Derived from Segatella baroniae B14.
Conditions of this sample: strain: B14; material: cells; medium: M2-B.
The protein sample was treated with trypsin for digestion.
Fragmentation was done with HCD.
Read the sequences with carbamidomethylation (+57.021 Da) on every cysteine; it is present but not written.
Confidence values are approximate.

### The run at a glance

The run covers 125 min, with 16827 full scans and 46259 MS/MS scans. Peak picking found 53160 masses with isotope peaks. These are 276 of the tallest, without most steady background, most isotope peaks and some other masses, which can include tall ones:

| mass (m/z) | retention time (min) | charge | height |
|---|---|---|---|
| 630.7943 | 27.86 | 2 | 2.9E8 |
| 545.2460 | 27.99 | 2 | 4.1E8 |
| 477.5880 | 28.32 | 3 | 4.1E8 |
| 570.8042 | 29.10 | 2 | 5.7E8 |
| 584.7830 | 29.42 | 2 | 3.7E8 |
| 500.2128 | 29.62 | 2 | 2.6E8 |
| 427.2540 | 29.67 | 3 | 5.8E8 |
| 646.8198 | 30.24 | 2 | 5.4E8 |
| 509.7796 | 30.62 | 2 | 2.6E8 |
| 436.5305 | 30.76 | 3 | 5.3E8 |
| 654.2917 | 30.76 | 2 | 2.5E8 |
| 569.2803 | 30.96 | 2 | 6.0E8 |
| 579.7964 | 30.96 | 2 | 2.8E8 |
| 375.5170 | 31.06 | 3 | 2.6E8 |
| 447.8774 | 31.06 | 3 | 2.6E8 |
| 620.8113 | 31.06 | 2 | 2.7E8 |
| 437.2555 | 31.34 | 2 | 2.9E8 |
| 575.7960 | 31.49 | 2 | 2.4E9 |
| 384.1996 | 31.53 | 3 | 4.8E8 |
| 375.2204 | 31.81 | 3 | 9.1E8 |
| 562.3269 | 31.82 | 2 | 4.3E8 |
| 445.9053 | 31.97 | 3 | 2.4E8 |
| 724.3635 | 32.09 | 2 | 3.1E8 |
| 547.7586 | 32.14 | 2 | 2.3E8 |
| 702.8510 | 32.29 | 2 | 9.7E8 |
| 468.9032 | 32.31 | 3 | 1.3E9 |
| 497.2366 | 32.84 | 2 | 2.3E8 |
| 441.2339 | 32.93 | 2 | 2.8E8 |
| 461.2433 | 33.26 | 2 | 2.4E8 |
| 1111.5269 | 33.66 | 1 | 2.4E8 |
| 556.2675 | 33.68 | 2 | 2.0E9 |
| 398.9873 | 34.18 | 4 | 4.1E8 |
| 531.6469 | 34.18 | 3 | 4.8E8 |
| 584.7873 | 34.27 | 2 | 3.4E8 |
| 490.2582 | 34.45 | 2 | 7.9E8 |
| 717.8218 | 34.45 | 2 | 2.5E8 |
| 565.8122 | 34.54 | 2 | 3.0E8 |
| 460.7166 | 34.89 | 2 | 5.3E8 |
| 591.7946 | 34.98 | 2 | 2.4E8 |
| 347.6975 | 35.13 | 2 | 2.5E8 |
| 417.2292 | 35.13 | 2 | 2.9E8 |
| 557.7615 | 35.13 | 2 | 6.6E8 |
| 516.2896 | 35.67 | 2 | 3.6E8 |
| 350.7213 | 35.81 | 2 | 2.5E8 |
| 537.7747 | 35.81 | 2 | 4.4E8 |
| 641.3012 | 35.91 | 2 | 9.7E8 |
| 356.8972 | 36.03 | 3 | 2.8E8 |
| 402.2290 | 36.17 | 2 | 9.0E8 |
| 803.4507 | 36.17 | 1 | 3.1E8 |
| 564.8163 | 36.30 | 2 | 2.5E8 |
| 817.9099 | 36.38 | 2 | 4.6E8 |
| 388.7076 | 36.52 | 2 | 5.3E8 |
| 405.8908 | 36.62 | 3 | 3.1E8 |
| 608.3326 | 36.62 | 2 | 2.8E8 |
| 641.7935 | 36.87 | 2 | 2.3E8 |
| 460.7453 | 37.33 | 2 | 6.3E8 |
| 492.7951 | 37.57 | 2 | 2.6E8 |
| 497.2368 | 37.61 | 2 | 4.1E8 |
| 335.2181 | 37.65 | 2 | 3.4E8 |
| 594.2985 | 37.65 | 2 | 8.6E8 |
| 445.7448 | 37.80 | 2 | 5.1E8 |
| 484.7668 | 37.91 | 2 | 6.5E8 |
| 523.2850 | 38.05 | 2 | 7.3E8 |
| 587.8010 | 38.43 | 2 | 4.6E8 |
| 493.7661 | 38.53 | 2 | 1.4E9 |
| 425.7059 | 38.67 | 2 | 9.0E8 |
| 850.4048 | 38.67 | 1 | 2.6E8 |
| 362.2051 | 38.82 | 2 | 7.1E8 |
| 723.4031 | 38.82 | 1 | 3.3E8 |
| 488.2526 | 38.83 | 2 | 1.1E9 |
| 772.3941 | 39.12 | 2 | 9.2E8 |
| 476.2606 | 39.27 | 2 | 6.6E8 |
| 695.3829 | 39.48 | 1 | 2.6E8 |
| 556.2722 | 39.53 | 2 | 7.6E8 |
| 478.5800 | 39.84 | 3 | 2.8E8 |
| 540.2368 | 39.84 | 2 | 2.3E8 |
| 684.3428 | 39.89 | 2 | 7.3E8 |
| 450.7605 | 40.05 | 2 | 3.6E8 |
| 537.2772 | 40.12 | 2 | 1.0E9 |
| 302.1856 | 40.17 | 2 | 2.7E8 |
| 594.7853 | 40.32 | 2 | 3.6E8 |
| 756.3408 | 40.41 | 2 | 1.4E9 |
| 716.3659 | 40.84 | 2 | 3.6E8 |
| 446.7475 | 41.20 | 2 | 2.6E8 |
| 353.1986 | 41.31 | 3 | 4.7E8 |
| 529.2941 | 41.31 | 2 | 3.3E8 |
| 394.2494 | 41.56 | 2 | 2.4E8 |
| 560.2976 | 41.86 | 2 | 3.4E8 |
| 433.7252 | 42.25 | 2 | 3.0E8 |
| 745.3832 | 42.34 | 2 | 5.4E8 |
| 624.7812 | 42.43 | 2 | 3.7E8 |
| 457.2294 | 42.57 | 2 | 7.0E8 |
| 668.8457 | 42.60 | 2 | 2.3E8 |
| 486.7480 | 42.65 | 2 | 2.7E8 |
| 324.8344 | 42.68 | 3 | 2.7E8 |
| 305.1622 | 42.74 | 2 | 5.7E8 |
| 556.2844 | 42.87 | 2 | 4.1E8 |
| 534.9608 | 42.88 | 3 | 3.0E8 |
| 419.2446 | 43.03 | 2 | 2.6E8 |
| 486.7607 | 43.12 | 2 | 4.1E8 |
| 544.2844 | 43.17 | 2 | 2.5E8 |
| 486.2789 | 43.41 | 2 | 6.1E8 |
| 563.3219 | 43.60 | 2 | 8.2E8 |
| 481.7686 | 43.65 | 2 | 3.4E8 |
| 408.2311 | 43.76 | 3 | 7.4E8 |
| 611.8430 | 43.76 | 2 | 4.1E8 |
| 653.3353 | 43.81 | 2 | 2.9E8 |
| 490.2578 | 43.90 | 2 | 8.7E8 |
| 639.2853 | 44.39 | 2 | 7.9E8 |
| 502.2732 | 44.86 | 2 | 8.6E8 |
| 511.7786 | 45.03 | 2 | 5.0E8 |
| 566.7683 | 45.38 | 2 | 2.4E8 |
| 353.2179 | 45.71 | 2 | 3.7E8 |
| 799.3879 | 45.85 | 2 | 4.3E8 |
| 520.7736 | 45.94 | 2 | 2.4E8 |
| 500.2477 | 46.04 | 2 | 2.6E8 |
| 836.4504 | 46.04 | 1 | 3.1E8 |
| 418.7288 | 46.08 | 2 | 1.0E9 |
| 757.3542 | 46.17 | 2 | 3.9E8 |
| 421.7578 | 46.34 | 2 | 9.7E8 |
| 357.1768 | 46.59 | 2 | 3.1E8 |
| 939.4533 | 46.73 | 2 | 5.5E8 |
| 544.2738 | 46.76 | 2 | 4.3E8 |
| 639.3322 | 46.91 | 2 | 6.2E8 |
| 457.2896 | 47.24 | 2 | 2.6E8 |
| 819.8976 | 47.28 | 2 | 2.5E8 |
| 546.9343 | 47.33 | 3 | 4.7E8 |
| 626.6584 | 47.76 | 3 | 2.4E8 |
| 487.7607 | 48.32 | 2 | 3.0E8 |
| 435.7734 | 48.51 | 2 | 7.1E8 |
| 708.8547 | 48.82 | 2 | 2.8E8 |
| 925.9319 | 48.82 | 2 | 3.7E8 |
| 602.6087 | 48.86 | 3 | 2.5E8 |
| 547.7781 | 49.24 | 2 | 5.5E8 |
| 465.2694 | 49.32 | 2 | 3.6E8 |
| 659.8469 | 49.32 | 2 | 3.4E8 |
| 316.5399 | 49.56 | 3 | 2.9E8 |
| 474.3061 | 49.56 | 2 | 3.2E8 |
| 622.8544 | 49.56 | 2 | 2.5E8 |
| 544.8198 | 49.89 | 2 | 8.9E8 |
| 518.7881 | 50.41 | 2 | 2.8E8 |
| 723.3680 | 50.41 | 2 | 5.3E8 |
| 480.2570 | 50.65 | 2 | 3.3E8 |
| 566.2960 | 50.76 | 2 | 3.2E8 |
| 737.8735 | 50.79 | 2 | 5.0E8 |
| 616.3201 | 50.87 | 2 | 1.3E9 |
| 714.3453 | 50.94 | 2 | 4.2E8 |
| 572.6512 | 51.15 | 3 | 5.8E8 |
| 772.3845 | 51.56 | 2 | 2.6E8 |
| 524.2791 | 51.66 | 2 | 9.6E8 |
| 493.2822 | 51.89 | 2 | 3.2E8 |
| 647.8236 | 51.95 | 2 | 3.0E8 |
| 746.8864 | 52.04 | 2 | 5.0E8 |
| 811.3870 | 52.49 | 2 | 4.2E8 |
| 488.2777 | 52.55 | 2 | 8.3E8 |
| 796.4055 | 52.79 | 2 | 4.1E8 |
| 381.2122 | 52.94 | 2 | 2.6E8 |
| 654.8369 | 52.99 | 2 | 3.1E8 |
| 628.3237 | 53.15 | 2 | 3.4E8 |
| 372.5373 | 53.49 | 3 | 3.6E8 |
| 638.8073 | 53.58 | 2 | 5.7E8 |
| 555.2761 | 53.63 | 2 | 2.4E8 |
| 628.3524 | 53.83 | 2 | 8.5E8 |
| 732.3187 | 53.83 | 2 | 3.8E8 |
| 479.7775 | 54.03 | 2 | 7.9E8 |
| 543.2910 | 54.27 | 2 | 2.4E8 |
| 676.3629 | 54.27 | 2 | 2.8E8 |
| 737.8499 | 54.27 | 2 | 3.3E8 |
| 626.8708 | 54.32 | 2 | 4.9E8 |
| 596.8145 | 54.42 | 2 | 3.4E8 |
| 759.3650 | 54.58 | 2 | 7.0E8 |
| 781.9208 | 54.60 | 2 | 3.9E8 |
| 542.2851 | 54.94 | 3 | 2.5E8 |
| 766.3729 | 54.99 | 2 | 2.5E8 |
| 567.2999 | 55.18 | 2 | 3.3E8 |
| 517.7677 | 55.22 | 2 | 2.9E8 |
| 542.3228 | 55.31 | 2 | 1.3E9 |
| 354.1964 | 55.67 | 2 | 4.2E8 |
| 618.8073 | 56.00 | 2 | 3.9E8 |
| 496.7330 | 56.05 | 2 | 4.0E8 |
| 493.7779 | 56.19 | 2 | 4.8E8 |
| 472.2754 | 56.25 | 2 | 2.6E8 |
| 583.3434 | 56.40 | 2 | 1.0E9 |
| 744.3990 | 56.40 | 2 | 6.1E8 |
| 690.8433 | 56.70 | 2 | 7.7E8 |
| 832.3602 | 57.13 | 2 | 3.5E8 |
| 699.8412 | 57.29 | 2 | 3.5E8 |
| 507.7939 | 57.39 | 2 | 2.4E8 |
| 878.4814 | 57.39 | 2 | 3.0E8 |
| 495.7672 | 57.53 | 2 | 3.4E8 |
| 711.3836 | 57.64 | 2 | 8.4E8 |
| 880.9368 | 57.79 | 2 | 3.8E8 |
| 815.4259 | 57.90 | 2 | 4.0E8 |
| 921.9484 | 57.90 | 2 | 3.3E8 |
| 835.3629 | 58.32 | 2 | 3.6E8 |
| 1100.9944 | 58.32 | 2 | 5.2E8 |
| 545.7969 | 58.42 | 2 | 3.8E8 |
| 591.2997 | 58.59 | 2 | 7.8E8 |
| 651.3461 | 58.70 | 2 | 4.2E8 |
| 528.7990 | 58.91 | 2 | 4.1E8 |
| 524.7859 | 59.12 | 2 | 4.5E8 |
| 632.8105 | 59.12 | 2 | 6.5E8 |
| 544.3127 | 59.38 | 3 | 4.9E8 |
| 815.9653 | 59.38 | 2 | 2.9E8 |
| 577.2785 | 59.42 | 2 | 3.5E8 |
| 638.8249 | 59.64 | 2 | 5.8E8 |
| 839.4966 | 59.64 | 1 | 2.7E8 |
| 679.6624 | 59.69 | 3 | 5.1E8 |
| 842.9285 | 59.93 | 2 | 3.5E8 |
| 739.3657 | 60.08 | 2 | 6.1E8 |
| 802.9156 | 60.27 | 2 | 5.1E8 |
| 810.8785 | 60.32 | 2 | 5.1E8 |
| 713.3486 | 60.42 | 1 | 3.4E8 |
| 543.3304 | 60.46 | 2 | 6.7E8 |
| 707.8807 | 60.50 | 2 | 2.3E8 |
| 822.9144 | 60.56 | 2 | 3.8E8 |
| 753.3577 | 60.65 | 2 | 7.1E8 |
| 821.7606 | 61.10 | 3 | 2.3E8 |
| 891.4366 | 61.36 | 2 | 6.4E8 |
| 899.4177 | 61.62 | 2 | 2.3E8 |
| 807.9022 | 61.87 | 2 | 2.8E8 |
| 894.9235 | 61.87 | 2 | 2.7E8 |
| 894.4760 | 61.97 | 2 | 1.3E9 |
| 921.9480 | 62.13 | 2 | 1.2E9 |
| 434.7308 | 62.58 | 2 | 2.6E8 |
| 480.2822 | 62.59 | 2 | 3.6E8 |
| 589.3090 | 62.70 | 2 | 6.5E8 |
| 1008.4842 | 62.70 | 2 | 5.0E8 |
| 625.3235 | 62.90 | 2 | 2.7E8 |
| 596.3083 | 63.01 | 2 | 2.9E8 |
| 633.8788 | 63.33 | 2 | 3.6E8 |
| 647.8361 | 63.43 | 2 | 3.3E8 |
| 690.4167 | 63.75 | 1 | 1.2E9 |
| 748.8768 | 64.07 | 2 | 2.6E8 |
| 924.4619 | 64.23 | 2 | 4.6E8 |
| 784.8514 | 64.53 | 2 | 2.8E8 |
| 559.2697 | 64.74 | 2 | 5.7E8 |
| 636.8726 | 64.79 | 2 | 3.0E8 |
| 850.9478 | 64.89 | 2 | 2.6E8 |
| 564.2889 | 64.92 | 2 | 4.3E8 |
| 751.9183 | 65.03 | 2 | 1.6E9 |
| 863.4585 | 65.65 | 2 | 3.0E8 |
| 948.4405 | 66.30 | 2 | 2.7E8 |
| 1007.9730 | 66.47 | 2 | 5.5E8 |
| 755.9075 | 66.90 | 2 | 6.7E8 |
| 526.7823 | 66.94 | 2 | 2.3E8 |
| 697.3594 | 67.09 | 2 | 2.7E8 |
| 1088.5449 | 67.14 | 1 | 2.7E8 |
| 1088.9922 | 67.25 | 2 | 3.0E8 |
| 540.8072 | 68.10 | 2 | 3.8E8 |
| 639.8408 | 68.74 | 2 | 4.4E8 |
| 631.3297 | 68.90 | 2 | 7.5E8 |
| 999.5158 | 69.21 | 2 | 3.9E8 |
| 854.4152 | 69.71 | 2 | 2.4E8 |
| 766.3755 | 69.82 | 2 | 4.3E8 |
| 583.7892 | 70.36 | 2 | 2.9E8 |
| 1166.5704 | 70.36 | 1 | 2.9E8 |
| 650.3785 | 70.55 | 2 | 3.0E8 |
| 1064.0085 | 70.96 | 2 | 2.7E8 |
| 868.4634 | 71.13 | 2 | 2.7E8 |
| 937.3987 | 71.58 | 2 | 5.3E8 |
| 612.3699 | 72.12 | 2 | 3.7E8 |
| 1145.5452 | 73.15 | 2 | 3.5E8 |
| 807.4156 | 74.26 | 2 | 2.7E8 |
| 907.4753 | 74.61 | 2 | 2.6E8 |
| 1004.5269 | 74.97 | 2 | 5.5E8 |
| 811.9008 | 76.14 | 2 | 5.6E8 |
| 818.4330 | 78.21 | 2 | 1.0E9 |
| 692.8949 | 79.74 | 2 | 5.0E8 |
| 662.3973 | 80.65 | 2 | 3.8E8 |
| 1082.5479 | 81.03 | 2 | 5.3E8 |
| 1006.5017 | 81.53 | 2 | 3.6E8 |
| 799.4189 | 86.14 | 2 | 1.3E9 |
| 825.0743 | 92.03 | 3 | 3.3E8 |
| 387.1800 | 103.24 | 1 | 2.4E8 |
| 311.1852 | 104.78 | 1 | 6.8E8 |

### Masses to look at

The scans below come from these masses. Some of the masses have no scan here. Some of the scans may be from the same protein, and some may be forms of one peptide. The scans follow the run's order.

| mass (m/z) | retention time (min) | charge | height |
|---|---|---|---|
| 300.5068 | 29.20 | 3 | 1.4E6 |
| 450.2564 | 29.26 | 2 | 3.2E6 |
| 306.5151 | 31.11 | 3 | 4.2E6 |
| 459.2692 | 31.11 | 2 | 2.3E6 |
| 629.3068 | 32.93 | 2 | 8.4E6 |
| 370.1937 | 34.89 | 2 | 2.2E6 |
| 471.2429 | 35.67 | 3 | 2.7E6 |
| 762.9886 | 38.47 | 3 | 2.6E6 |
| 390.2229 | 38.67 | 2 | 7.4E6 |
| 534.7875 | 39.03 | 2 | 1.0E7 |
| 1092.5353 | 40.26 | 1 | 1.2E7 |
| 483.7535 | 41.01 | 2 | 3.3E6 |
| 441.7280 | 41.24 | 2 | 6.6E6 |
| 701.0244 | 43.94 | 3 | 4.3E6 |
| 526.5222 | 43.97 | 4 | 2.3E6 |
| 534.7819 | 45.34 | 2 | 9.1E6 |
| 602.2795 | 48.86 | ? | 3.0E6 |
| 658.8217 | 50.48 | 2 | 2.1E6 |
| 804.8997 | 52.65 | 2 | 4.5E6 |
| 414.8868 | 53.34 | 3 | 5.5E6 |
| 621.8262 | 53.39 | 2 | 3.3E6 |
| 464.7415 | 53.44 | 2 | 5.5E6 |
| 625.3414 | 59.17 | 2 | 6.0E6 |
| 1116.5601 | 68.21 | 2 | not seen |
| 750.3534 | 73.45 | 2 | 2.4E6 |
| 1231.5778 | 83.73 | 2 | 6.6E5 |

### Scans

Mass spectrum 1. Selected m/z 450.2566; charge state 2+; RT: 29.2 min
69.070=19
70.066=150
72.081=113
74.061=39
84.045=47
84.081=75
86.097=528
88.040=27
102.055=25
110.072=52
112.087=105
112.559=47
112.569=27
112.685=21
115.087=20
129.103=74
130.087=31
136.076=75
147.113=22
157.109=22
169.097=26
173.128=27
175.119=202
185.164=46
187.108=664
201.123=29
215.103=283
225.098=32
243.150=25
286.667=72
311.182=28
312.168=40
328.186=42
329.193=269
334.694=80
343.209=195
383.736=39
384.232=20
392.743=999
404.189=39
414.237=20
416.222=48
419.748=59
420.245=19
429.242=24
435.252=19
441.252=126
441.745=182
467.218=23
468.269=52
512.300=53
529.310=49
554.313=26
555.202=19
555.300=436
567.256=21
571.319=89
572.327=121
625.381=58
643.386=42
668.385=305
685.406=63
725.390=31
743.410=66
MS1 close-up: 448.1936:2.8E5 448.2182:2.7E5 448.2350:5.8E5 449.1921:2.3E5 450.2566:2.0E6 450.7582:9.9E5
What each peak is:
392.743: y7^2+
187.108: a2
86.097: Imm-L/I
555.300: y5-NH3
215.103: b2
329.193: y3
175.119: y1
343.209: y6^2+
441.745: parent-NH3^2+
70.066: Imm-P
441.252: parent-H2O^2+
572.327: y5
72.081: Imm-V
112.087: Imm-R-NH3
571.319: b5
286.667: y5^2+
685.406: y6
468.269: y4-NH3
328.186: b3
312.168: y3-NH3
383.736: y7-H2O^2+
725.390: b7
201.123: int(IS)
311.182: y3-H2O
173.128: int(IS-CO)
88.040: a1
554.313: y5-H2O
243.150: y4^2+
157.109: y1-H2O
384.232: y7-NH3^2+
Candidates, best first:
- DVISRPGR (prob. 99%)

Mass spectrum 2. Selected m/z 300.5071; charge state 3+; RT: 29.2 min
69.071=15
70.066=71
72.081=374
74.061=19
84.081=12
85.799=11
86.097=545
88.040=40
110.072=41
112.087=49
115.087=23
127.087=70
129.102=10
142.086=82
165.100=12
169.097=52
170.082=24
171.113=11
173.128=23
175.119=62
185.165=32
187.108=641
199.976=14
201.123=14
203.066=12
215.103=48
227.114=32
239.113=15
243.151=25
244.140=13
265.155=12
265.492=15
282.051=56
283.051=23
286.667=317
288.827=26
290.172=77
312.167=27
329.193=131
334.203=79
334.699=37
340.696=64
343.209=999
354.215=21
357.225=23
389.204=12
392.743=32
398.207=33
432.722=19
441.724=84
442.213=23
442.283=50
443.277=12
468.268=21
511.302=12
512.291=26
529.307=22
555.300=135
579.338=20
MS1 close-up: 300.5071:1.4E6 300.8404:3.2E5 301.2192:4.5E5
The same neutral mass as scan 1, at another charge and at about the same time. Shared peaks include that scan's b2, y1, y3, y4^2+, y5^2+, y6^2+ and y7^2+.
What each peak is:
343.209: y6^2+
187.108: a2
86.097: Imm-L/I
72.081: Imm-V
286.667: y5^2+
555.300: y5-NH3
329.193: y3
334.203: y6-H2O^2+
70.066: Imm-P
175.119: y1
112.087: Imm-R-NH3
215.103: b2
88.040: a1
334.699: y6-NH3^2+
392.743: y7^2+
312.167: y3-NH3
243.151: y4^2+
173.128: int(IS-CO)
357.225: int(ISR)
468.268: y4-NH3
201.123: int(IS)
244.140: int(SR)
165.100: y3^2+
Candidates, best first:
- DVISRPGR (prob. 99%)

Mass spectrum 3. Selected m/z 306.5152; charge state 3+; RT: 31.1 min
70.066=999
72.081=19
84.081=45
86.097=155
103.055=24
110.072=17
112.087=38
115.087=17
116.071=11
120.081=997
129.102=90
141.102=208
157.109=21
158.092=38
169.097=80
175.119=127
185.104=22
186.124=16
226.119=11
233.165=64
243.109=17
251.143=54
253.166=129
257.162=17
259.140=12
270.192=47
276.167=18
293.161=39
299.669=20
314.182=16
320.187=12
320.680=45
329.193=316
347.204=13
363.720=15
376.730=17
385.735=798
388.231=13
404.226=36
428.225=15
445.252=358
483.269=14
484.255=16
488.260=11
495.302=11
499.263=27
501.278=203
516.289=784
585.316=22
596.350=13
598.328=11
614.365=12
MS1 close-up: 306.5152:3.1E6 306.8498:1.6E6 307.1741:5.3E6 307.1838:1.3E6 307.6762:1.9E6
What each peak is:
70.066: Imm-P
120.081: Imm-F
385.735: y7^2+
329.193: y6^2+
501.278: y5
86.097: Imm-L/I
175.119: y1
233.165: a2
251.143: y5^2+
270.192: int(IR)
320.680: y6-NH3^2+
158.092: y1-NH3
112.087: Imm-R-NH3
404.226: y4
157.109: y1-H2O
276.167: y2
376.730: y7-H2O^2+
484.255: y5-NH3
483.269: y5-H2O
347.204: y3
320.187: y6-H2O^2+
259.140: y2-NH3
226.119: int(PGA)
Candidates, best first:
- FIRPGATR (prob. 99%)

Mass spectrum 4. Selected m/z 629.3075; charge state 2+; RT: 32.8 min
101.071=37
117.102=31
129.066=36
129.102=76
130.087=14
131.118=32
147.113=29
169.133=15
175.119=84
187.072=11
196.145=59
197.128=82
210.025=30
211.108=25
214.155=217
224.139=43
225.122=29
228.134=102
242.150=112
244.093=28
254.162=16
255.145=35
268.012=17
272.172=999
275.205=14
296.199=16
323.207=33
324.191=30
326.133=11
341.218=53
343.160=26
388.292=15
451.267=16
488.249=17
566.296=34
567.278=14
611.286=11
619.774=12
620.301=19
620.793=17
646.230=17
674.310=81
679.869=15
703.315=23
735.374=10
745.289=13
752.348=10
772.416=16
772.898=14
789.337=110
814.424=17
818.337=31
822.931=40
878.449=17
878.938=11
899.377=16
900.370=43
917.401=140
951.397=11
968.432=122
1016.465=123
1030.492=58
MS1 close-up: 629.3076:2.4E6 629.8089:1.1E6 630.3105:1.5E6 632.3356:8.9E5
What each peak is:
272.172: y2
214.155: a2
917.401: y8
1016.465: y9
968.432: b9-H2O
242.150: b2
789.337: y7
228.134: int(VQ)
175.119: y1
674.310: y6
341.218: b3
224.139: b2-H2O
900.370: y8-NH3
101.071: a1
255.145: y2-NH3
566.296: b5-H2O
323.207: b3-H2O
324.191: b3-NH3
225.122: b2-NH3
244.093: int(QD)
343.160: int(VQD)
620.301: parent-H2O^2+
488.249: y4
620.793: parent-NH3^2+
899.377: y8-H2O
254.162: y2-H2O
451.267: b4-H2O
567.278: b5-NH3
187.072: int(GE)
Candidates, best first:
- QIVQDGETDPR (prob. 99%)

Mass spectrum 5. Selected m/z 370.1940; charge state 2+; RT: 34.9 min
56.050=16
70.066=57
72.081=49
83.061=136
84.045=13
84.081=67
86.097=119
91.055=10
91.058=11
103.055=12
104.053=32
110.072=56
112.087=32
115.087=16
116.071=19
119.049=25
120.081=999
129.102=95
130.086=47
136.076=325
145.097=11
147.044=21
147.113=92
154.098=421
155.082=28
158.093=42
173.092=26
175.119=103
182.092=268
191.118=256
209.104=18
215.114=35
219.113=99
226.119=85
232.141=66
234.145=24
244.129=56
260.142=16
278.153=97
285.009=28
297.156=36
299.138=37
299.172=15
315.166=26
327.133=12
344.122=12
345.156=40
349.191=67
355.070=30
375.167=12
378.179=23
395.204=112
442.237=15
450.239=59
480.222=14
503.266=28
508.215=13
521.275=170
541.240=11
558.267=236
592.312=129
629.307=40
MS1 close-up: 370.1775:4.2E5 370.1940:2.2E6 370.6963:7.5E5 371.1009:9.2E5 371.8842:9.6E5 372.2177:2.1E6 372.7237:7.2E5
What each peak is:
120.081: Imm-F
191.118: a2
521.275: y5
592.312: y6
219.113: b2
278.153: y2
129.102: y1-H2O
147.113: y1
226.119: int(AAT-H2O)
349.191: y3
84.081: Imm-K-NH3
450.239: y4
244.129: int(AAT)
130.086: y1-NH3
104.053: Imm-M
155.082: int(AT-H2O)
503.266: y5-H2O
173.092: int(AT)
315.166: int(AATA)
260.142: y2-H2O
375.167: int(ATAM)
145.097: int(AT-CO)
Candidates, best first:
- FAATAMK (prob. 99%)

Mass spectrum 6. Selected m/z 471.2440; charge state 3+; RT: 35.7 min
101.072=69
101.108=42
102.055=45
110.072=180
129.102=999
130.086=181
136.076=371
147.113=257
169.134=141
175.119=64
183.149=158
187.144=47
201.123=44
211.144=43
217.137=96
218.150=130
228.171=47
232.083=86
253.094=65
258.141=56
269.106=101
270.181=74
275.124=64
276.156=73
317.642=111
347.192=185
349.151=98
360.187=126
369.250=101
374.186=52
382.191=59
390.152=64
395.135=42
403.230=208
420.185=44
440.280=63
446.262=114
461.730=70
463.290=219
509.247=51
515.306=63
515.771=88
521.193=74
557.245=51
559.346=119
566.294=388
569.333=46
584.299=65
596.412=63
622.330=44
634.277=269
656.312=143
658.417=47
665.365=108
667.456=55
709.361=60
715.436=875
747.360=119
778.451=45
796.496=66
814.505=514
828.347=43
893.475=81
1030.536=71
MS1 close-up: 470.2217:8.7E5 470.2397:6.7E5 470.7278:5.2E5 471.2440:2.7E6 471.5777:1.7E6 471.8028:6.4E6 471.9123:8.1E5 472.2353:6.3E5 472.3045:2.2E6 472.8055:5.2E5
What each peak is:
129.102: y1-H2O
566.294: y5
136.076: Imm-Y
634.277: b5
147.113: y1
403.230: y4
130.086: y1-NH3
110.072: Imm-H
218.150: y2
747.360: b6
317.642: b5^2+
665.365: y6
349.151: int(YGQ)
217.137: a2
515.771: y9^2+
893.475: y8
521.193: int(MHHD)
1030.536: y9
101.072: Imm-Q
584.299: y10^2+
390.152: int(HHD)
382.191: b3
374.186: b6^2+
778.451: y7
201.123: y2-NH3
101.108: Imm-K
Candidates, best first:
- IMHHDLVYGQAK (prob. 99%)
Likely also present: KVGVLVAEK, charge 2, m/z 471.80; its peaks: b2 228.171, y2 276.156, y3 347.192, y4 446.262, y5 559.346, b6 596.412, y6 658.417, y7 715.436, b8 796.496, y8 814.505

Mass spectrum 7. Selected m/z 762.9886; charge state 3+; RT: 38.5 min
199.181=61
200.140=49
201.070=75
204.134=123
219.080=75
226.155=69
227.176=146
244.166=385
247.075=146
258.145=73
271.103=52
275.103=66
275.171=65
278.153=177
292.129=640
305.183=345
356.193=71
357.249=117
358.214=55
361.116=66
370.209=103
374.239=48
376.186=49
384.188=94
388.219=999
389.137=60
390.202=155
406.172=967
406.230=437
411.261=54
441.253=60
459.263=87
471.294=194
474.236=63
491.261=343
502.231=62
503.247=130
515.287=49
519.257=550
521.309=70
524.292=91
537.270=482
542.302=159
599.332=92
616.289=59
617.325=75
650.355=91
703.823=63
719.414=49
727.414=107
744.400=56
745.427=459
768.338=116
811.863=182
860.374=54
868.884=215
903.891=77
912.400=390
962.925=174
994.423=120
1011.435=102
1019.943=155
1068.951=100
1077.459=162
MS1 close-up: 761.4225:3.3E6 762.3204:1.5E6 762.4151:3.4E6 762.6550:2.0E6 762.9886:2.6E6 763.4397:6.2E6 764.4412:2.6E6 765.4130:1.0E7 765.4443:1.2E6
What each peak is:
912.400: y15^2+
868.884: y14^2+
811.863: y13^2+
278.153: y2
962.925: y16^2+
1077.459: y18^2+
1019.943: y17^2+
247.075: b2
994.423: y8
1011.435: y17-NH3^2+
1068.951: y18-NH3^2+
903.891: y15-NH3^2+
219.080: a2
361.116: b3
703.823: y11^2+
860.374: y14-NH3^2+
Candidates, best first:
- MDNTSNSEQQRPEMTEEMK at M+2 (prob. 99%)

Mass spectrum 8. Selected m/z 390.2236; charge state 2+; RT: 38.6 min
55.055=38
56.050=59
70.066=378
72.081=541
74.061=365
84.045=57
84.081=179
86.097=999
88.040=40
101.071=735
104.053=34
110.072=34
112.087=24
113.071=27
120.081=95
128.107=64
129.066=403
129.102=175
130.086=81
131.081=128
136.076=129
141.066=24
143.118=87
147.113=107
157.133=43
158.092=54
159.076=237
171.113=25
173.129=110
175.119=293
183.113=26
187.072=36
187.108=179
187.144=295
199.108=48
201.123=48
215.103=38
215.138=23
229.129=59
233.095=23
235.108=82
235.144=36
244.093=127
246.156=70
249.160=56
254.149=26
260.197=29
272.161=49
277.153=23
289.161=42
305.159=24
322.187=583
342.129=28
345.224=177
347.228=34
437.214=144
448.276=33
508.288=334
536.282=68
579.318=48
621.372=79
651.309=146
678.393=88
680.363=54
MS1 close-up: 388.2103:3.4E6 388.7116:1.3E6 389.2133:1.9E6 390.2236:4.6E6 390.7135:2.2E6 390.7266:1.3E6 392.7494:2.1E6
What each peak is:
86.097: Imm-L/I
72.081: Imm-V
74.061: a1
508.288: y4
175.119: y1
159.076: b2
345.224: y3
136.076: Imm-Y
131.081: a2
678.393: y6
143.118: int(GL-CO)
621.372: y5
246.156: y2
229.129: y2-NH3
249.160: int(LY-CO)
158.092: y1-NH3
272.161: b3
254.149: b3-H2O
171.113: int(GL)
141.066: b2-H2O
112.087: Imm-R-NH3
277.153: int(LY)
Candidates, best first:
- TGLYVAR (prob. 99%)

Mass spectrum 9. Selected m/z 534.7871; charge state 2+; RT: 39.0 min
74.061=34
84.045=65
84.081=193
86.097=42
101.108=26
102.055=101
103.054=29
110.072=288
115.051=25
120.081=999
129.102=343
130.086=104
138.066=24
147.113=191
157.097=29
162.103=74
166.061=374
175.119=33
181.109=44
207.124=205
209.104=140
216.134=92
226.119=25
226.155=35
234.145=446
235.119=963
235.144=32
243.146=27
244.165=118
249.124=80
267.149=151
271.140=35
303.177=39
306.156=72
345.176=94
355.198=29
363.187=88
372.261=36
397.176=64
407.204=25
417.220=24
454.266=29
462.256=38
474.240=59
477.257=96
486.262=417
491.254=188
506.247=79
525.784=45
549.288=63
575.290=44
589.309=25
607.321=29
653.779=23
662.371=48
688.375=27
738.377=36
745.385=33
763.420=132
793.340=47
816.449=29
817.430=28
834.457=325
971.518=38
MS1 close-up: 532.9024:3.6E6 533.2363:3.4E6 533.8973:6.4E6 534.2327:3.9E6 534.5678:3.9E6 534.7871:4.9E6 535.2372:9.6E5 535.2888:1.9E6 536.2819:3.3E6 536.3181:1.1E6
What each peak is: no ion series assigned
Candidates, best first: none found

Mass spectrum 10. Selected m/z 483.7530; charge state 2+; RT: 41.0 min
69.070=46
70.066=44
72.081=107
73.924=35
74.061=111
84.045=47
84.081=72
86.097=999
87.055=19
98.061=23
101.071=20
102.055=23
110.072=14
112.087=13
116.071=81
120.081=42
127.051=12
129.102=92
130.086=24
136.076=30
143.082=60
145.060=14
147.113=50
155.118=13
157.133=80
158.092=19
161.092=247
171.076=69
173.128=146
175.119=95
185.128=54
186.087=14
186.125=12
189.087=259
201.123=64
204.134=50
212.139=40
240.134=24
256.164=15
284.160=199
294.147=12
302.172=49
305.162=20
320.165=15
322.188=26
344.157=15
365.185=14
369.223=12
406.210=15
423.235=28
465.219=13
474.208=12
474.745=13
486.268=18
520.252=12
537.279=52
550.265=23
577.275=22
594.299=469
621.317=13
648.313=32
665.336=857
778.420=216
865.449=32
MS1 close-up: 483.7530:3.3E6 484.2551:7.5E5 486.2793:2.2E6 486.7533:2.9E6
What each peak is:
86.097: Imm-L/I
665.336: y6
594.299: y5
189.087: b2
161.092: a2
778.420: y7
284.160: b3-H2O
173.128: int(SI-CO)
74.061: a1
175.119: y1
157.133: int(IA-CO)
171.076: b2-H2O
201.123: int(SI)
185.128: int(IA)
537.279: y4
302.172: b3
120.081: Imm-F
648.313: y6-NH3
865.449: y8
423.235: y3
322.188: y2
577.275: y5-NH3
305.162: y2-NH3
158.092: y1-NH3
87.055: Imm-N
406.210: y3-NH3
344.157: int(AGNT)
474.745: parent-H2O^2+
112.087: Imm-R-NH3
520.252: y4-NH3
Candidates, best first:
- TSIAGNTFR (prob. 99%)

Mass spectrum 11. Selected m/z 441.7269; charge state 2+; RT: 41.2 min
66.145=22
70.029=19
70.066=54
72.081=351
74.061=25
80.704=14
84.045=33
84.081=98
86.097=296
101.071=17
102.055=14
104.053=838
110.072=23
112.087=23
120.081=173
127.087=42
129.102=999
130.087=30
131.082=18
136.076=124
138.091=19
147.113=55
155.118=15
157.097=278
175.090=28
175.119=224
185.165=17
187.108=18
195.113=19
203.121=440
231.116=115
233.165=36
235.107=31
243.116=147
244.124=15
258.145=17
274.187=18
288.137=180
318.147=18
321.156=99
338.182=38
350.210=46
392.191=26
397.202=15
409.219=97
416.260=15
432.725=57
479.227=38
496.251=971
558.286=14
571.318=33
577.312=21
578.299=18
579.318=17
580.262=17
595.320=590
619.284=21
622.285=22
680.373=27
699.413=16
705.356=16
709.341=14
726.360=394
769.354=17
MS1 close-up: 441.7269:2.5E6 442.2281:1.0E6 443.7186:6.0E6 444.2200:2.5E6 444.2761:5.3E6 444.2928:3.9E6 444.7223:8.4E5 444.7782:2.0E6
What each peak is:
129.102: a2
496.251: y4
104.053: Imm-M
595.320: y5
203.121: int(VM-CO)
726.360: y6
72.081: Imm-V
157.097: b2
175.119: y1
288.137: b3
136.076: Imm-Y
231.116: int(VM)
321.156: y2-NH3
409.219: y3
432.725: parent-H2O^2+
479.227: y4-NH3
338.182: y2
235.107: int(AY)
392.191: y3-NH3
112.087: Imm-R-NH3
577.312: y5-H2O
318.147: int(MVS)
187.108: int(VS)
258.145: int(VSA)
Candidates, best first:
- GVMVSAYR (prob. 99%)

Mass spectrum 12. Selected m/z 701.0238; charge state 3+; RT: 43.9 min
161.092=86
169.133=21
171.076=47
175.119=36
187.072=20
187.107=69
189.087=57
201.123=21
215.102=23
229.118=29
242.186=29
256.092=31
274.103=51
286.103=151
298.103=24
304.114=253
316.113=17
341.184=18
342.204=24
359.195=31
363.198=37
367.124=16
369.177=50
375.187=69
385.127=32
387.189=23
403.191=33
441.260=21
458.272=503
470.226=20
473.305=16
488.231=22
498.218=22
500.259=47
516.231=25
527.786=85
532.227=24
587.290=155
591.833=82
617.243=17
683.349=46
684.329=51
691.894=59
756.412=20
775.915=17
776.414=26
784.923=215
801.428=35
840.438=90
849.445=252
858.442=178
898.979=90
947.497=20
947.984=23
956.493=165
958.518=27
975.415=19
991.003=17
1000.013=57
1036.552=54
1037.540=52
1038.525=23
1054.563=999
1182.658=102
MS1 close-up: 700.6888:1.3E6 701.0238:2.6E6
What each peak is:
1054.563: y10
304.114: b3
849.445: y16^2+
784.923: y15^2+
858.442: y8
956.493: y18^2+
587.290: y5
286.103: b3-H2O
1182.658: y11
840.438: y8-H2O
898.979: y17^2+
161.092: a2
527.786: y10^2+
591.833: y11^2+
187.107: int(DV-CO)
691.894: y13^2+
1000.013: y19^2+
189.087: b2
1036.552: y10-H2O
1037.540: y10-NH3
274.103: int(GES)
500.259: y4
171.076: b2-H2O
683.349: y6-NH3
363.198: y3
175.119: y1
801.428: y7
359.195: int(GTIS)
256.092: int(GES-H2O)
229.118: int(VE)
242.186: int(LK)
776.414: y15-NH3^2+
298.103: int(EGE-H2O)
532.227: b5
215.102: int(DV)
947.984: y18-NH3^2+
387.189: int(GESL)
201.123: int(SL)
187.072: int(EG)
756.412: y14^2+
316.113: int(EGE)
991.003: y19-H2O^2+
775.915: y15-H2O^2+
Candidates, best first:
- TSDVEGESLKPVGTISHSTR at M+1 (prob. 99%)

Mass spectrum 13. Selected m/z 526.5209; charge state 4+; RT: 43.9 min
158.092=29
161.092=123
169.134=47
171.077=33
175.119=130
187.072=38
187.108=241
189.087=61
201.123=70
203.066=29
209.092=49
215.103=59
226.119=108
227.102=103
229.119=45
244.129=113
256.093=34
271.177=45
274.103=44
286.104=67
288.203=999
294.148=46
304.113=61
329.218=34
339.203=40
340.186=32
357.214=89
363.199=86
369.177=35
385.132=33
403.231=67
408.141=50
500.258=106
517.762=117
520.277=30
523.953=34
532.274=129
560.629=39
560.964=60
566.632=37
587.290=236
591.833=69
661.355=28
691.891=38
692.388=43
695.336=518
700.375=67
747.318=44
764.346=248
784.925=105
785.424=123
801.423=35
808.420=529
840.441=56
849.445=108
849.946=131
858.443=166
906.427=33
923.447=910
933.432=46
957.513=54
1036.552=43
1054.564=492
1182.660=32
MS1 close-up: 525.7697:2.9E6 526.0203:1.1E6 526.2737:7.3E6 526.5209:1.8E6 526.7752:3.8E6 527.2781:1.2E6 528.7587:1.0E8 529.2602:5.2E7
What each peak is:
1054.564: y10
587.290: y5
858.443: y8
849.946: y16^2+ M+1
175.119: y1
785.424: y15^2+ M+1
161.092: a2
849.445: y16^2+
500.258: y4
784.925: y15^2+
363.199: y3
591.833: y11^2+
286.104: b3-H2O
700.375: y6
304.113: b3
189.087: b2
957.513: y9
294.148: y5^2+
274.103: int(GES)
692.388: y13^2+ M+1
1036.552: y10-H2O
691.891: y13^2+
566.632: y16^3+
801.423: y7
329.218: int(SLK)
256.093: int(GES-H2O)
171.077: b2-H2O
1182.660: y11
158.092: y1-NH3
Candidates, best first:
- TSDVEGESLKPVGTISHSTR at M+3 (prob. 99%)

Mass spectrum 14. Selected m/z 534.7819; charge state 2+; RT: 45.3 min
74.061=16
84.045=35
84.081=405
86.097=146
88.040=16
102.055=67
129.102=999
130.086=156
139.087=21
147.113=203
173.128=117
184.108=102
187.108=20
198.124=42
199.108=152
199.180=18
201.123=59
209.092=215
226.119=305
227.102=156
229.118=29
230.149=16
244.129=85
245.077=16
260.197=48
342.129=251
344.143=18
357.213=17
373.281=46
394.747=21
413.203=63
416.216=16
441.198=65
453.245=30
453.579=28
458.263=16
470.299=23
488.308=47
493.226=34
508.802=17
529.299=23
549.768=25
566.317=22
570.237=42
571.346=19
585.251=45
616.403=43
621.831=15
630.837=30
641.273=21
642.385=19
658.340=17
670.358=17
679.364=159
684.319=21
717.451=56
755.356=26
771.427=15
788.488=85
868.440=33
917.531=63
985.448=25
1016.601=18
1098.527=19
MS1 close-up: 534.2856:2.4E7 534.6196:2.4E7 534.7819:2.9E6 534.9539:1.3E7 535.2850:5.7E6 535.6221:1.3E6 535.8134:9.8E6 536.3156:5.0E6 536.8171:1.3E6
What each peak is:
129.102: y1-H2O
84.081: Imm-K-NH3
147.113: y1
130.086: y1-NH3
86.097: Imm-L/I
173.128: a2
102.055: Imm-E
201.123: b2
84.045: Imm-E-H2O
868.440: y7
755.356: y6
74.061: Imm-T
Candidates, best first:
- SILTESQYK (prob. 90%)
Likely also present: DKPEDVEATKDLIK, charge 3, m/z 534.29; its peaks: b2 244.129, y2 260.197, y3 373.281, y4 488.308, b5 585.251, y5 616.403, b6 684.319, y6 717.451, y7 788.488, y8 917.531, b9 985.448, y9 1016.601

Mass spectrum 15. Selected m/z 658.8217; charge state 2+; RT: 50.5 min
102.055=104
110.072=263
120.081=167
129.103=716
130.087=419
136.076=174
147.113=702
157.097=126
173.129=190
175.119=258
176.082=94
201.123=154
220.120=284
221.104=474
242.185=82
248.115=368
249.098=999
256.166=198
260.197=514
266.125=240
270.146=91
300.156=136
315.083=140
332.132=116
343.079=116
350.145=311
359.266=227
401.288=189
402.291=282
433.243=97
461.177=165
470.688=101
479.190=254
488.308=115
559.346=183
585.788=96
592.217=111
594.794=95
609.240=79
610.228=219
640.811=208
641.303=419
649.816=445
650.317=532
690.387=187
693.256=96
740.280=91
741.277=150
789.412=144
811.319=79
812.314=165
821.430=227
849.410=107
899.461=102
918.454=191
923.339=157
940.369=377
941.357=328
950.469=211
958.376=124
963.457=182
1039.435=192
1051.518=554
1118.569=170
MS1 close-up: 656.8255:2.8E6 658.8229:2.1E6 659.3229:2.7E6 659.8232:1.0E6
What each peak is:
249.098: b2-NH3
129.103: y1-H2O
147.113: y1
1051.518: y9
650.317: parent-H2O^2+ M+1
260.197: y2
649.816: parent-H2O^2+
130.087: y1-NH3
940.369: b8-H2O
248.115: b2-H2O
941.357: b8-NH3
350.145: b3-NH3
110.072: Imm-H
479.190: b4-NH3
266.125: b2
821.430: y7
359.266: y3
610.228: b5-NH3
950.469: y8
1039.435: b9-H2O
690.387: y6
559.346: y5
812.314: b7-NH3
741.277: b6-NH3
300.156: int(AEV)
958.376: b8
488.308: y4
102.055: Imm-E
470.688: b8-H2O^2+
585.788: y10-H2O^2+
594.794: y10^2+
740.280: b6-H2O
242.185: y2-H2O
811.319: b7-H2O
609.240: b5-H2O
Candidates, best first:
- QHTEMMAEVLK (prob. 99%)

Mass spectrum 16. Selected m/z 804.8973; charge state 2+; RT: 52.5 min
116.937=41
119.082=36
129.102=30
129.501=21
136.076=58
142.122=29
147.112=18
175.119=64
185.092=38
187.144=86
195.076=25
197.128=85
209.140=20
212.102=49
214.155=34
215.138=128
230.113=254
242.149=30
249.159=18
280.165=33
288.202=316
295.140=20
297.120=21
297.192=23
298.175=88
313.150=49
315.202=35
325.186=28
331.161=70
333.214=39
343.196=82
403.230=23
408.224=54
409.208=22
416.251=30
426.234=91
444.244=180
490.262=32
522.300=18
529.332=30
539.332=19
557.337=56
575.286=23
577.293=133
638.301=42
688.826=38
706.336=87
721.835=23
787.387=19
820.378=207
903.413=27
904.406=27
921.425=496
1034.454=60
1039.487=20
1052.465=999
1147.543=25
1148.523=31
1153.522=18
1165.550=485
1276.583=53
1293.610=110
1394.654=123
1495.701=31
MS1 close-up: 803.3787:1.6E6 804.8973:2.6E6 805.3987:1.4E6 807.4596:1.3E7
What each peak is:
1052.465: y9
921.425: y8
1165.550: y10
288.202: y2
230.113: int(TQ)
820.378: y7
444.244: b4
577.293: y5
215.138: b2
1394.654: y12
1293.610: y11
426.234: b4-H2O
298.175: b3-H2O
706.336: y6
187.144: a2
197.128: b2-H2O
343.196: int(TQI)
331.161: int(TTQ)
175.119: y1
1034.454: y9-H2O
1276.583: y11-NH3
212.102: int(TQ-H2O)
313.150: int(TTQ-H2O)
638.301: y11-H2O^2+
688.826: y12-H2O^2+
214.155: int(QI-CO)
490.262: y4
1148.523: y10-NH3
1495.701: y13
416.251: a4
242.149: int(QI)
325.186: int(TQI-H2O)
903.413: y8-H2O
904.406: y8-NH3
1147.543: y10-H2O
403.230: y3
Candidates, best first:
- ITTQIMTNESSDLR (prob. 99%)

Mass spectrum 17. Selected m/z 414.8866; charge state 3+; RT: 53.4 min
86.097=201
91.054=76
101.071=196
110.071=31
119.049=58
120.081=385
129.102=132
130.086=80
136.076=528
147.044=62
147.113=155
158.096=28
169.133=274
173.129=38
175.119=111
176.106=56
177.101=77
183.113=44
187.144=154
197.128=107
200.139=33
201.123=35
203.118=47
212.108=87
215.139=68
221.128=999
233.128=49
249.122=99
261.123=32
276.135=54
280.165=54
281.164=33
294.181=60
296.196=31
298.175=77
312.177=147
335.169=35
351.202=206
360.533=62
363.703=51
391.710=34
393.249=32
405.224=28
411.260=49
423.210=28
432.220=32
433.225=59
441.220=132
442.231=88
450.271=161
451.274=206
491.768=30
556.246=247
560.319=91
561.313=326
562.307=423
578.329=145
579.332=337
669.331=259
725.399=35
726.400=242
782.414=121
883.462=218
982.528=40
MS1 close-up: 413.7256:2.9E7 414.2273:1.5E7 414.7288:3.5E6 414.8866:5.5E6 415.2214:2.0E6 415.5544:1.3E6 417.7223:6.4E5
What each peak is:
136.076: Imm-Y
669.331: y5
556.246: y4
883.462: y7
86.097: Imm-L/I
312.177: y2
441.220: y3
782.414: y6
175.119: y1
442.231: y7^2+
212.108: y3-H2O^2+
298.175: int(PVT)
360.533: y9^3+
433.225: y7-H2O^2+
280.165: int(PVT-H2O)
233.128: a2
411.260: int(PVTL)
982.528: y8
335.169: y5^2+
391.710: y6^2+
261.123: b2
110.071: Imm-H
491.768: y8^2+
423.210: y3-H2O
Candidates, best first:
- YPVTLLDEHR (prob. 99%)
Likely also present: TFQVGFK, charge 2, m/z 413.73; its peaks: y1 147.113, b2 249.122, y2 294.181, y3 351.202, y4 450.271, y5 578.329, y6 725.399

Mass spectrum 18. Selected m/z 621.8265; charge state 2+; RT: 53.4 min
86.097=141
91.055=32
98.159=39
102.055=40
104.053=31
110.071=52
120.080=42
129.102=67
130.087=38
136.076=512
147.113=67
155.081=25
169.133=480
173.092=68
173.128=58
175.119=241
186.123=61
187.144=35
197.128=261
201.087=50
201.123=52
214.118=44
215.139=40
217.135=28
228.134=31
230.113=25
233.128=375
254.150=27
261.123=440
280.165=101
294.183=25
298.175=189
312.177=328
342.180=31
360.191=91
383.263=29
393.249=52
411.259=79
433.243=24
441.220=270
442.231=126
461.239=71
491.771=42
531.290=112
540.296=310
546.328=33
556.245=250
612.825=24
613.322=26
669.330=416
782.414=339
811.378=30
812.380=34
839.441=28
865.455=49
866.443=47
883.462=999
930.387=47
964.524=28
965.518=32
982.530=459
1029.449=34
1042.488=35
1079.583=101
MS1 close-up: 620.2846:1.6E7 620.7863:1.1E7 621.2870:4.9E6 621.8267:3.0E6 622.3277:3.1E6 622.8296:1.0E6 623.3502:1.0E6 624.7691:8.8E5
Same neutral mass as scan 17, at another charge and at about the same time. Recurring here: that scan's y3, y4, y5, y6, y7, y7^2+, y8 and y8^2+.
What each peak is:
883.462: y7
136.076: Imm-Y
169.133: int(PV-CO)
982.530: y8
261.123: b2
669.330: y5
233.128: a2
782.414: y6
312.177: y2
540.296: y9^2+
441.220: y3
197.128: int(PV)
556.245: y4
175.119: y1
298.175: int(PVT)
86.097: Imm-L/I
442.231: y7^2+
531.290: y9-H2O^2+
1079.583: y9
280.165: int(PVT-H2O)
360.191: b3
411.259: int(PVTL)
461.239: b4
173.128: int(VT-CO)
201.123: int(VT)
110.071: Imm-H
865.455: y7-H2O
866.443: y7-NH3
491.771: y8^2+
215.139: int(TL)
102.055: Imm-E
187.144: int(TL-CO)
342.180: b3-H2O
964.524: y8-H2O
613.322: parent-H2O^2+ M+1
433.243: a4
612.825: parent-H2O^2+
Candidates, best first:
- YPVTLLDEHR (prob. 99%)

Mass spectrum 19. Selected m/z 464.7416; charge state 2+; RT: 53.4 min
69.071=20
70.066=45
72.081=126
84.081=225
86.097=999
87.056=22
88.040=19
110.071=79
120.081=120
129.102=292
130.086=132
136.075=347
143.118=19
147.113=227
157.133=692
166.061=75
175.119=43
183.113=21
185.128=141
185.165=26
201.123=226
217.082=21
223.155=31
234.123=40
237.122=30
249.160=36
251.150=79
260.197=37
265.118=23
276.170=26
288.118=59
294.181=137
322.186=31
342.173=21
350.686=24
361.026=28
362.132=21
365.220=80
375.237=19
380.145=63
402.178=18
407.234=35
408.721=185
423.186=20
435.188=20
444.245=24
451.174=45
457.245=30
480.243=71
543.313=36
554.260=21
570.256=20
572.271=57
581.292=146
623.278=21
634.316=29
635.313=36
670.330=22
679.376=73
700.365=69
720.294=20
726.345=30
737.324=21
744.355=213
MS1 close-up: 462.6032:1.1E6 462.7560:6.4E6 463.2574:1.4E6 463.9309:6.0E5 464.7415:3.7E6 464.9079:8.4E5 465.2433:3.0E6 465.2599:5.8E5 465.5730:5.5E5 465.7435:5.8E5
What each peak is:
86.097: Imm-L/I
157.133: a2
136.075: Imm-Y
129.102: y1-H2O
147.113: y1
84.081: Imm-K-NH3
744.355: y6
581.292: y5
185.128: b2
294.181: y2
130.086: y1-NH3
120.081: Imm-F
365.220: y3
480.243: y4
380.145: int(YTD)
288.118: int(TDA)
237.122: int(YT-CO)
726.345: y6-H2O
276.170: y2-H2O
265.118: int(YT)
362.132: int(YTD-H2O)
217.082: int(TD)
435.188: int(TDAF)
88.040: Imm-D
Candidates, best first:
- ALYTDAFK (prob. 99%)
Likely also present: KTVDVLNGDEFR, charge 3, m/z 464.91; its peaks: y1 175.119, y2 322.186, b4 444.245, b5 543.313, y5 623.278, y6 737.324

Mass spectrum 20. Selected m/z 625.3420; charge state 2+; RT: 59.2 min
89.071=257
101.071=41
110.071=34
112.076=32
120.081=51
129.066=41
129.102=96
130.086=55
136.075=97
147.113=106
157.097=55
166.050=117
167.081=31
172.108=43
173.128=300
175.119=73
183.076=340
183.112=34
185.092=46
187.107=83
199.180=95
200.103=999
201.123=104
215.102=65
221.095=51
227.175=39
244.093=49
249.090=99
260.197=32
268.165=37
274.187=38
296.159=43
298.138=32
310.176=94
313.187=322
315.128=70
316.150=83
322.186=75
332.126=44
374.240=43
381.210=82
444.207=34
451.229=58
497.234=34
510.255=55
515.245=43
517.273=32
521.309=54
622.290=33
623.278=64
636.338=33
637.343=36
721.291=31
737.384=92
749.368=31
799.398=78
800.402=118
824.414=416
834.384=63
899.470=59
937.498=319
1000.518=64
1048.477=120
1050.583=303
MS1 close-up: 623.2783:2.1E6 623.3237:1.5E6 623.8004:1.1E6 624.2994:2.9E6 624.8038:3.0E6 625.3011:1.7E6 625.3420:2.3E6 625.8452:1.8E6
What each peak is:
200.103: b2
824.414: y7
183.076: b2-NH3
313.187: b3
937.498: y8
1050.583: y9
173.128: int(LS-CO)
147.113: y1
201.123: int(LS)
136.075: Imm-Y
129.102: y1-H2O
199.180: int(LL-CO)
310.176: y2
737.384: y6
381.210: y3
315.128: int(NEA)
130.086: y1-NH3
510.255: y4
244.093: int(NE)
296.159: b3-NH3
172.108: a2
101.071: Imm-Q
227.175: int(LL)
444.207: int(SLNE)
183.112: int(LS-H2O)
Candidates, best first:
- AQLLSLNEAYK (prob. 99%)
Likely also present: M[+15.9949]TTVYDFNLK, charge 2, m/z 624.30; its peaks: b2 249.090, y2 260.197, y3 374.240, y4 521.309, y5 636.338, y6 799.398

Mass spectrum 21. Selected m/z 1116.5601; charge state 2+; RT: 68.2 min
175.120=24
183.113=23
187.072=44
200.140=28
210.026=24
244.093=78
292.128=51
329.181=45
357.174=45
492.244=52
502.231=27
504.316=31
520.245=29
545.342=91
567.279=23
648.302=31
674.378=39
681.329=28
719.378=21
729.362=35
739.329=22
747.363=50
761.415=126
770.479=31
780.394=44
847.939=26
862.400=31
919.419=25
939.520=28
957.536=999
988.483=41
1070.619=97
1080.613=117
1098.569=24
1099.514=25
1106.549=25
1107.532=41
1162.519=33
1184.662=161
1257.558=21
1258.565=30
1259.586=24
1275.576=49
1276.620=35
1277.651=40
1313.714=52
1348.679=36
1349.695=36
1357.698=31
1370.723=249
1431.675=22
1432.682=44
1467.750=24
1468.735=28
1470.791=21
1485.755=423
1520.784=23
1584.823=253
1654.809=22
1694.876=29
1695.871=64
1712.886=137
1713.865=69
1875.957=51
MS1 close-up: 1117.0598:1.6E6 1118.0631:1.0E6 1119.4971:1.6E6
What each peak is:
957.536: y9
1485.755: y14
1584.823: y15
1370.723: y13
1184.662: y11
1712.886: y16
761.415: y7
1070.619: y10
545.342: y5
244.093: b3
1695.871: y16-NH3
1313.714: y12
492.244: a5
292.128: int(YQ)
1875.957: y17
747.363: b7
1275.576: b12
357.174: b4
329.181: a4
187.072: b2
674.378: y6
729.362: b7-H2O
1162.519: b11
862.400: b8
648.302: b6
1258.565: b12-NH3
1694.876: y16-H2O
520.245: b5
1468.735: y14-NH3
939.520: y9-H2O
502.231: b5-H2O
847.939: y16-H2O^2+
919.419: b9
175.120: y1
1467.750: y14-H2O
1257.558: b12-H2O
Candidates, best first:
- GEGLYQVDGENIPVSEGSIIR (prob. 99%)

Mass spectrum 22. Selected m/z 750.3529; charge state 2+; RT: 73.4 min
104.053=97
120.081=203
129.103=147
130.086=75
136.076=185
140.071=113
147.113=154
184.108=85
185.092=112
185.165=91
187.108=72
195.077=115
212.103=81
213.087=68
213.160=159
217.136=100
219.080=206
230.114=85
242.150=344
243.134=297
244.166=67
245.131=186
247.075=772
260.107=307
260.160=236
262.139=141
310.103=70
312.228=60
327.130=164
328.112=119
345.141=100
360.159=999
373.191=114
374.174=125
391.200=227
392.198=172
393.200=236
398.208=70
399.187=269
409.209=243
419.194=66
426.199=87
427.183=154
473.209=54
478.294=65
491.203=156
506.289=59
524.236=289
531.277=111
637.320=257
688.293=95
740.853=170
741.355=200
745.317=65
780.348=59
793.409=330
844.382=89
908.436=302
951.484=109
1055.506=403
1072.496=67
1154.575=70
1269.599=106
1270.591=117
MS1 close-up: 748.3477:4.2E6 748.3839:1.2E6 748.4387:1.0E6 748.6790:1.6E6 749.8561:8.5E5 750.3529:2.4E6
What each peak is:
1055.506: y9
793.409: y7
908.436: y8
524.236: y4
637.320: y5
409.209: y3
391.200: y3-H2O
120.081: Imm-F
741.355: parent-H2O^2+ M+1
740.853: parent-H2O^2+
327.130: b3-H2O
147.113: y1
427.183: b4-NH3
129.103: y1-H2O
262.139: y2
328.112: b3-NH3
1269.599: y11
345.141: b3
688.293: b6-H2O
844.382: b8-H2O
426.199: b4-H2O
230.114: b2
212.103: b2-H2O
130.086: y1-NH3
1154.575: y10
213.087: b2-NH3
1072.496: b10-H2O
419.194: int(VFDG)
745.317: b7-H2O
Candidates, best first:
- QTDVFDGVIDFDK at M+1 (prob. 99%)

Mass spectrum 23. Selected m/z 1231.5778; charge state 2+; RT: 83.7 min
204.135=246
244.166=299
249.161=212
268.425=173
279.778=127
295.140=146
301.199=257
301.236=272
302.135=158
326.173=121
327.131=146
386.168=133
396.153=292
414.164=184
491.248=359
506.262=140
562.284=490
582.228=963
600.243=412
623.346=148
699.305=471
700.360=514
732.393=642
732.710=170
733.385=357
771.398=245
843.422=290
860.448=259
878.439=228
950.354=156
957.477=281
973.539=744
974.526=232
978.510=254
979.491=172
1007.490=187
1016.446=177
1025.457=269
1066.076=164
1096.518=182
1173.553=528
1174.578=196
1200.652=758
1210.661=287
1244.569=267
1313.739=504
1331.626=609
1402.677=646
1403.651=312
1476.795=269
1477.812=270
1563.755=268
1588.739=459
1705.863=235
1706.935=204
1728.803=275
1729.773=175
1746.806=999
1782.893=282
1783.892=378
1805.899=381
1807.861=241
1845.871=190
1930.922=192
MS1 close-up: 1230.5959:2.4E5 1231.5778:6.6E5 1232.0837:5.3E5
What each peak is:
1746.806: y17
1331.626: y13
1173.553: y11
700.360: y7
699.305: b6-NH3
1588.739: y15
600.243: b5-NH3
244.166: y2
957.477: y9
1728.803: y17-H2O
771.398: y8
1845.871: y18
414.164: b4-NH3
1729.773: y17-NH3
327.131: b3-NH3
326.173: int(DLP)
Candidates, best first:
- QNTSWVGTWASASEWAGGNDLPK (prob. 99%)

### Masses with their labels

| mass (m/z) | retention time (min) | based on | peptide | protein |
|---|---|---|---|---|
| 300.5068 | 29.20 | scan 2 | DVISRPGR | Spy-like protein (D8DZ28) |
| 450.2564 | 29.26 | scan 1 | DVISRPGR | Spy-like protein (D8DZ28) |
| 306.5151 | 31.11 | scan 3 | FIRPGATR | Putative xylanase (D8DV07) |
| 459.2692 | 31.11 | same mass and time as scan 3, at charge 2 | FIRPGATR | Putative xylanase (D8DV07) |
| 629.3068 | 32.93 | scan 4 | QIVQDGETDPR | Putative xylanase (D8DV07) |
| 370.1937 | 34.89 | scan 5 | FAATAMK | Putative xylanase (D8DV07) |
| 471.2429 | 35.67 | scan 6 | IMHHDLVYGQAK | Putative xylanase (D8DV07) |
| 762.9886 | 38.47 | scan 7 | MDNTSNSEQQRPEMTEEMK at M+2 | Spy-like protein (D8DZ28) |
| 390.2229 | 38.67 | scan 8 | TGLYVAR | Putative xylanase (D8DV07) |
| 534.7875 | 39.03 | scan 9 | unknown | - |
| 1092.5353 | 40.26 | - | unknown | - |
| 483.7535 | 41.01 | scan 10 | TSIAGNTFR | Lipolytic enzyme, G-D-S-L family (D8DUC4) |
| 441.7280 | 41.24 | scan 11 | GVMVSAYR | Putative xylanase (D8DV07) |
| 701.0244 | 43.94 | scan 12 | TSDVEGESLKPVGTISHSTR at M+1 | Putative xylanase (D8DV07) |
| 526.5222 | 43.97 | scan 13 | TSDVEGESLKPVGTISHSTR at M+3 | Putative xylanase (D8DV07) |
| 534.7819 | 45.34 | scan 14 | SILTESQYK | Spy-like protein (D8DZ28) |
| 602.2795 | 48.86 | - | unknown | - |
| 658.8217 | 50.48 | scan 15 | QHTEMMAEVLK | Spy-like protein (D8DZ28) |
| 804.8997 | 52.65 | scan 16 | ITTQIMTNESSDLR | Putative xylanase (D8DV07) |
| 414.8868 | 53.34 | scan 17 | YPVTLLDEHR | Putative xylanase (D8DV07) |
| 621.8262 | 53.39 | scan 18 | YPVTLLDEHR | Putative xylanase (D8DV07) |
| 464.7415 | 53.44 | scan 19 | ALYTDAFK | Lipolytic enzyme, G-D-S-L family (D8DUC4) |
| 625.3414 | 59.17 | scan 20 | AQLLSLNEAYK | Spy-like protein (D8DZ28) |
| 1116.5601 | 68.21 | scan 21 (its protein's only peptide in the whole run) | GEGLYQVDGENIPVSEGSIIR | Cupin domain protein (D8DSY0) (rests on one peptide) |
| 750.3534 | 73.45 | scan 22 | QTDVFDGVIDFDK at M+1 | Lipolytic enzyme, G-D-S-L family (D8DUC4) |
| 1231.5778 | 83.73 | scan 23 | QNTSWVGTWASASEWAGGNDLPK | Lipolytic enzyme, G-D-S-L family (D8DUC4) |

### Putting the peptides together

- Scans 1, 2, 7, 14, 15 and 20: 5 peptides of Spy-like protein (PBR_2741, D8DZ28, Segatella baroniae). These scans cover residues 40-50, 57-75, 82-100 and 119-127 of its 147 residues.
- Scans 3, 4, 5, 6, 8, 11, 12, 13, 16, 17 and 18: 9 peptides of Putative xylanase (PBR_0286, D8DV07, Segatella baroniae). These scans cover residues 178-184, 240-253, 350-368, 413-449 and 485-504 of its 516 residues.
- Scans 10, 19, 22 and 23: 4 peptides of Lipolytic enzyme, G-D-S-L family (PBR_0397, D8DUC4, Segatella baroniae). These scans cover residues 13-35, 49-57, 108-115 and 329-341 of its 385 residues.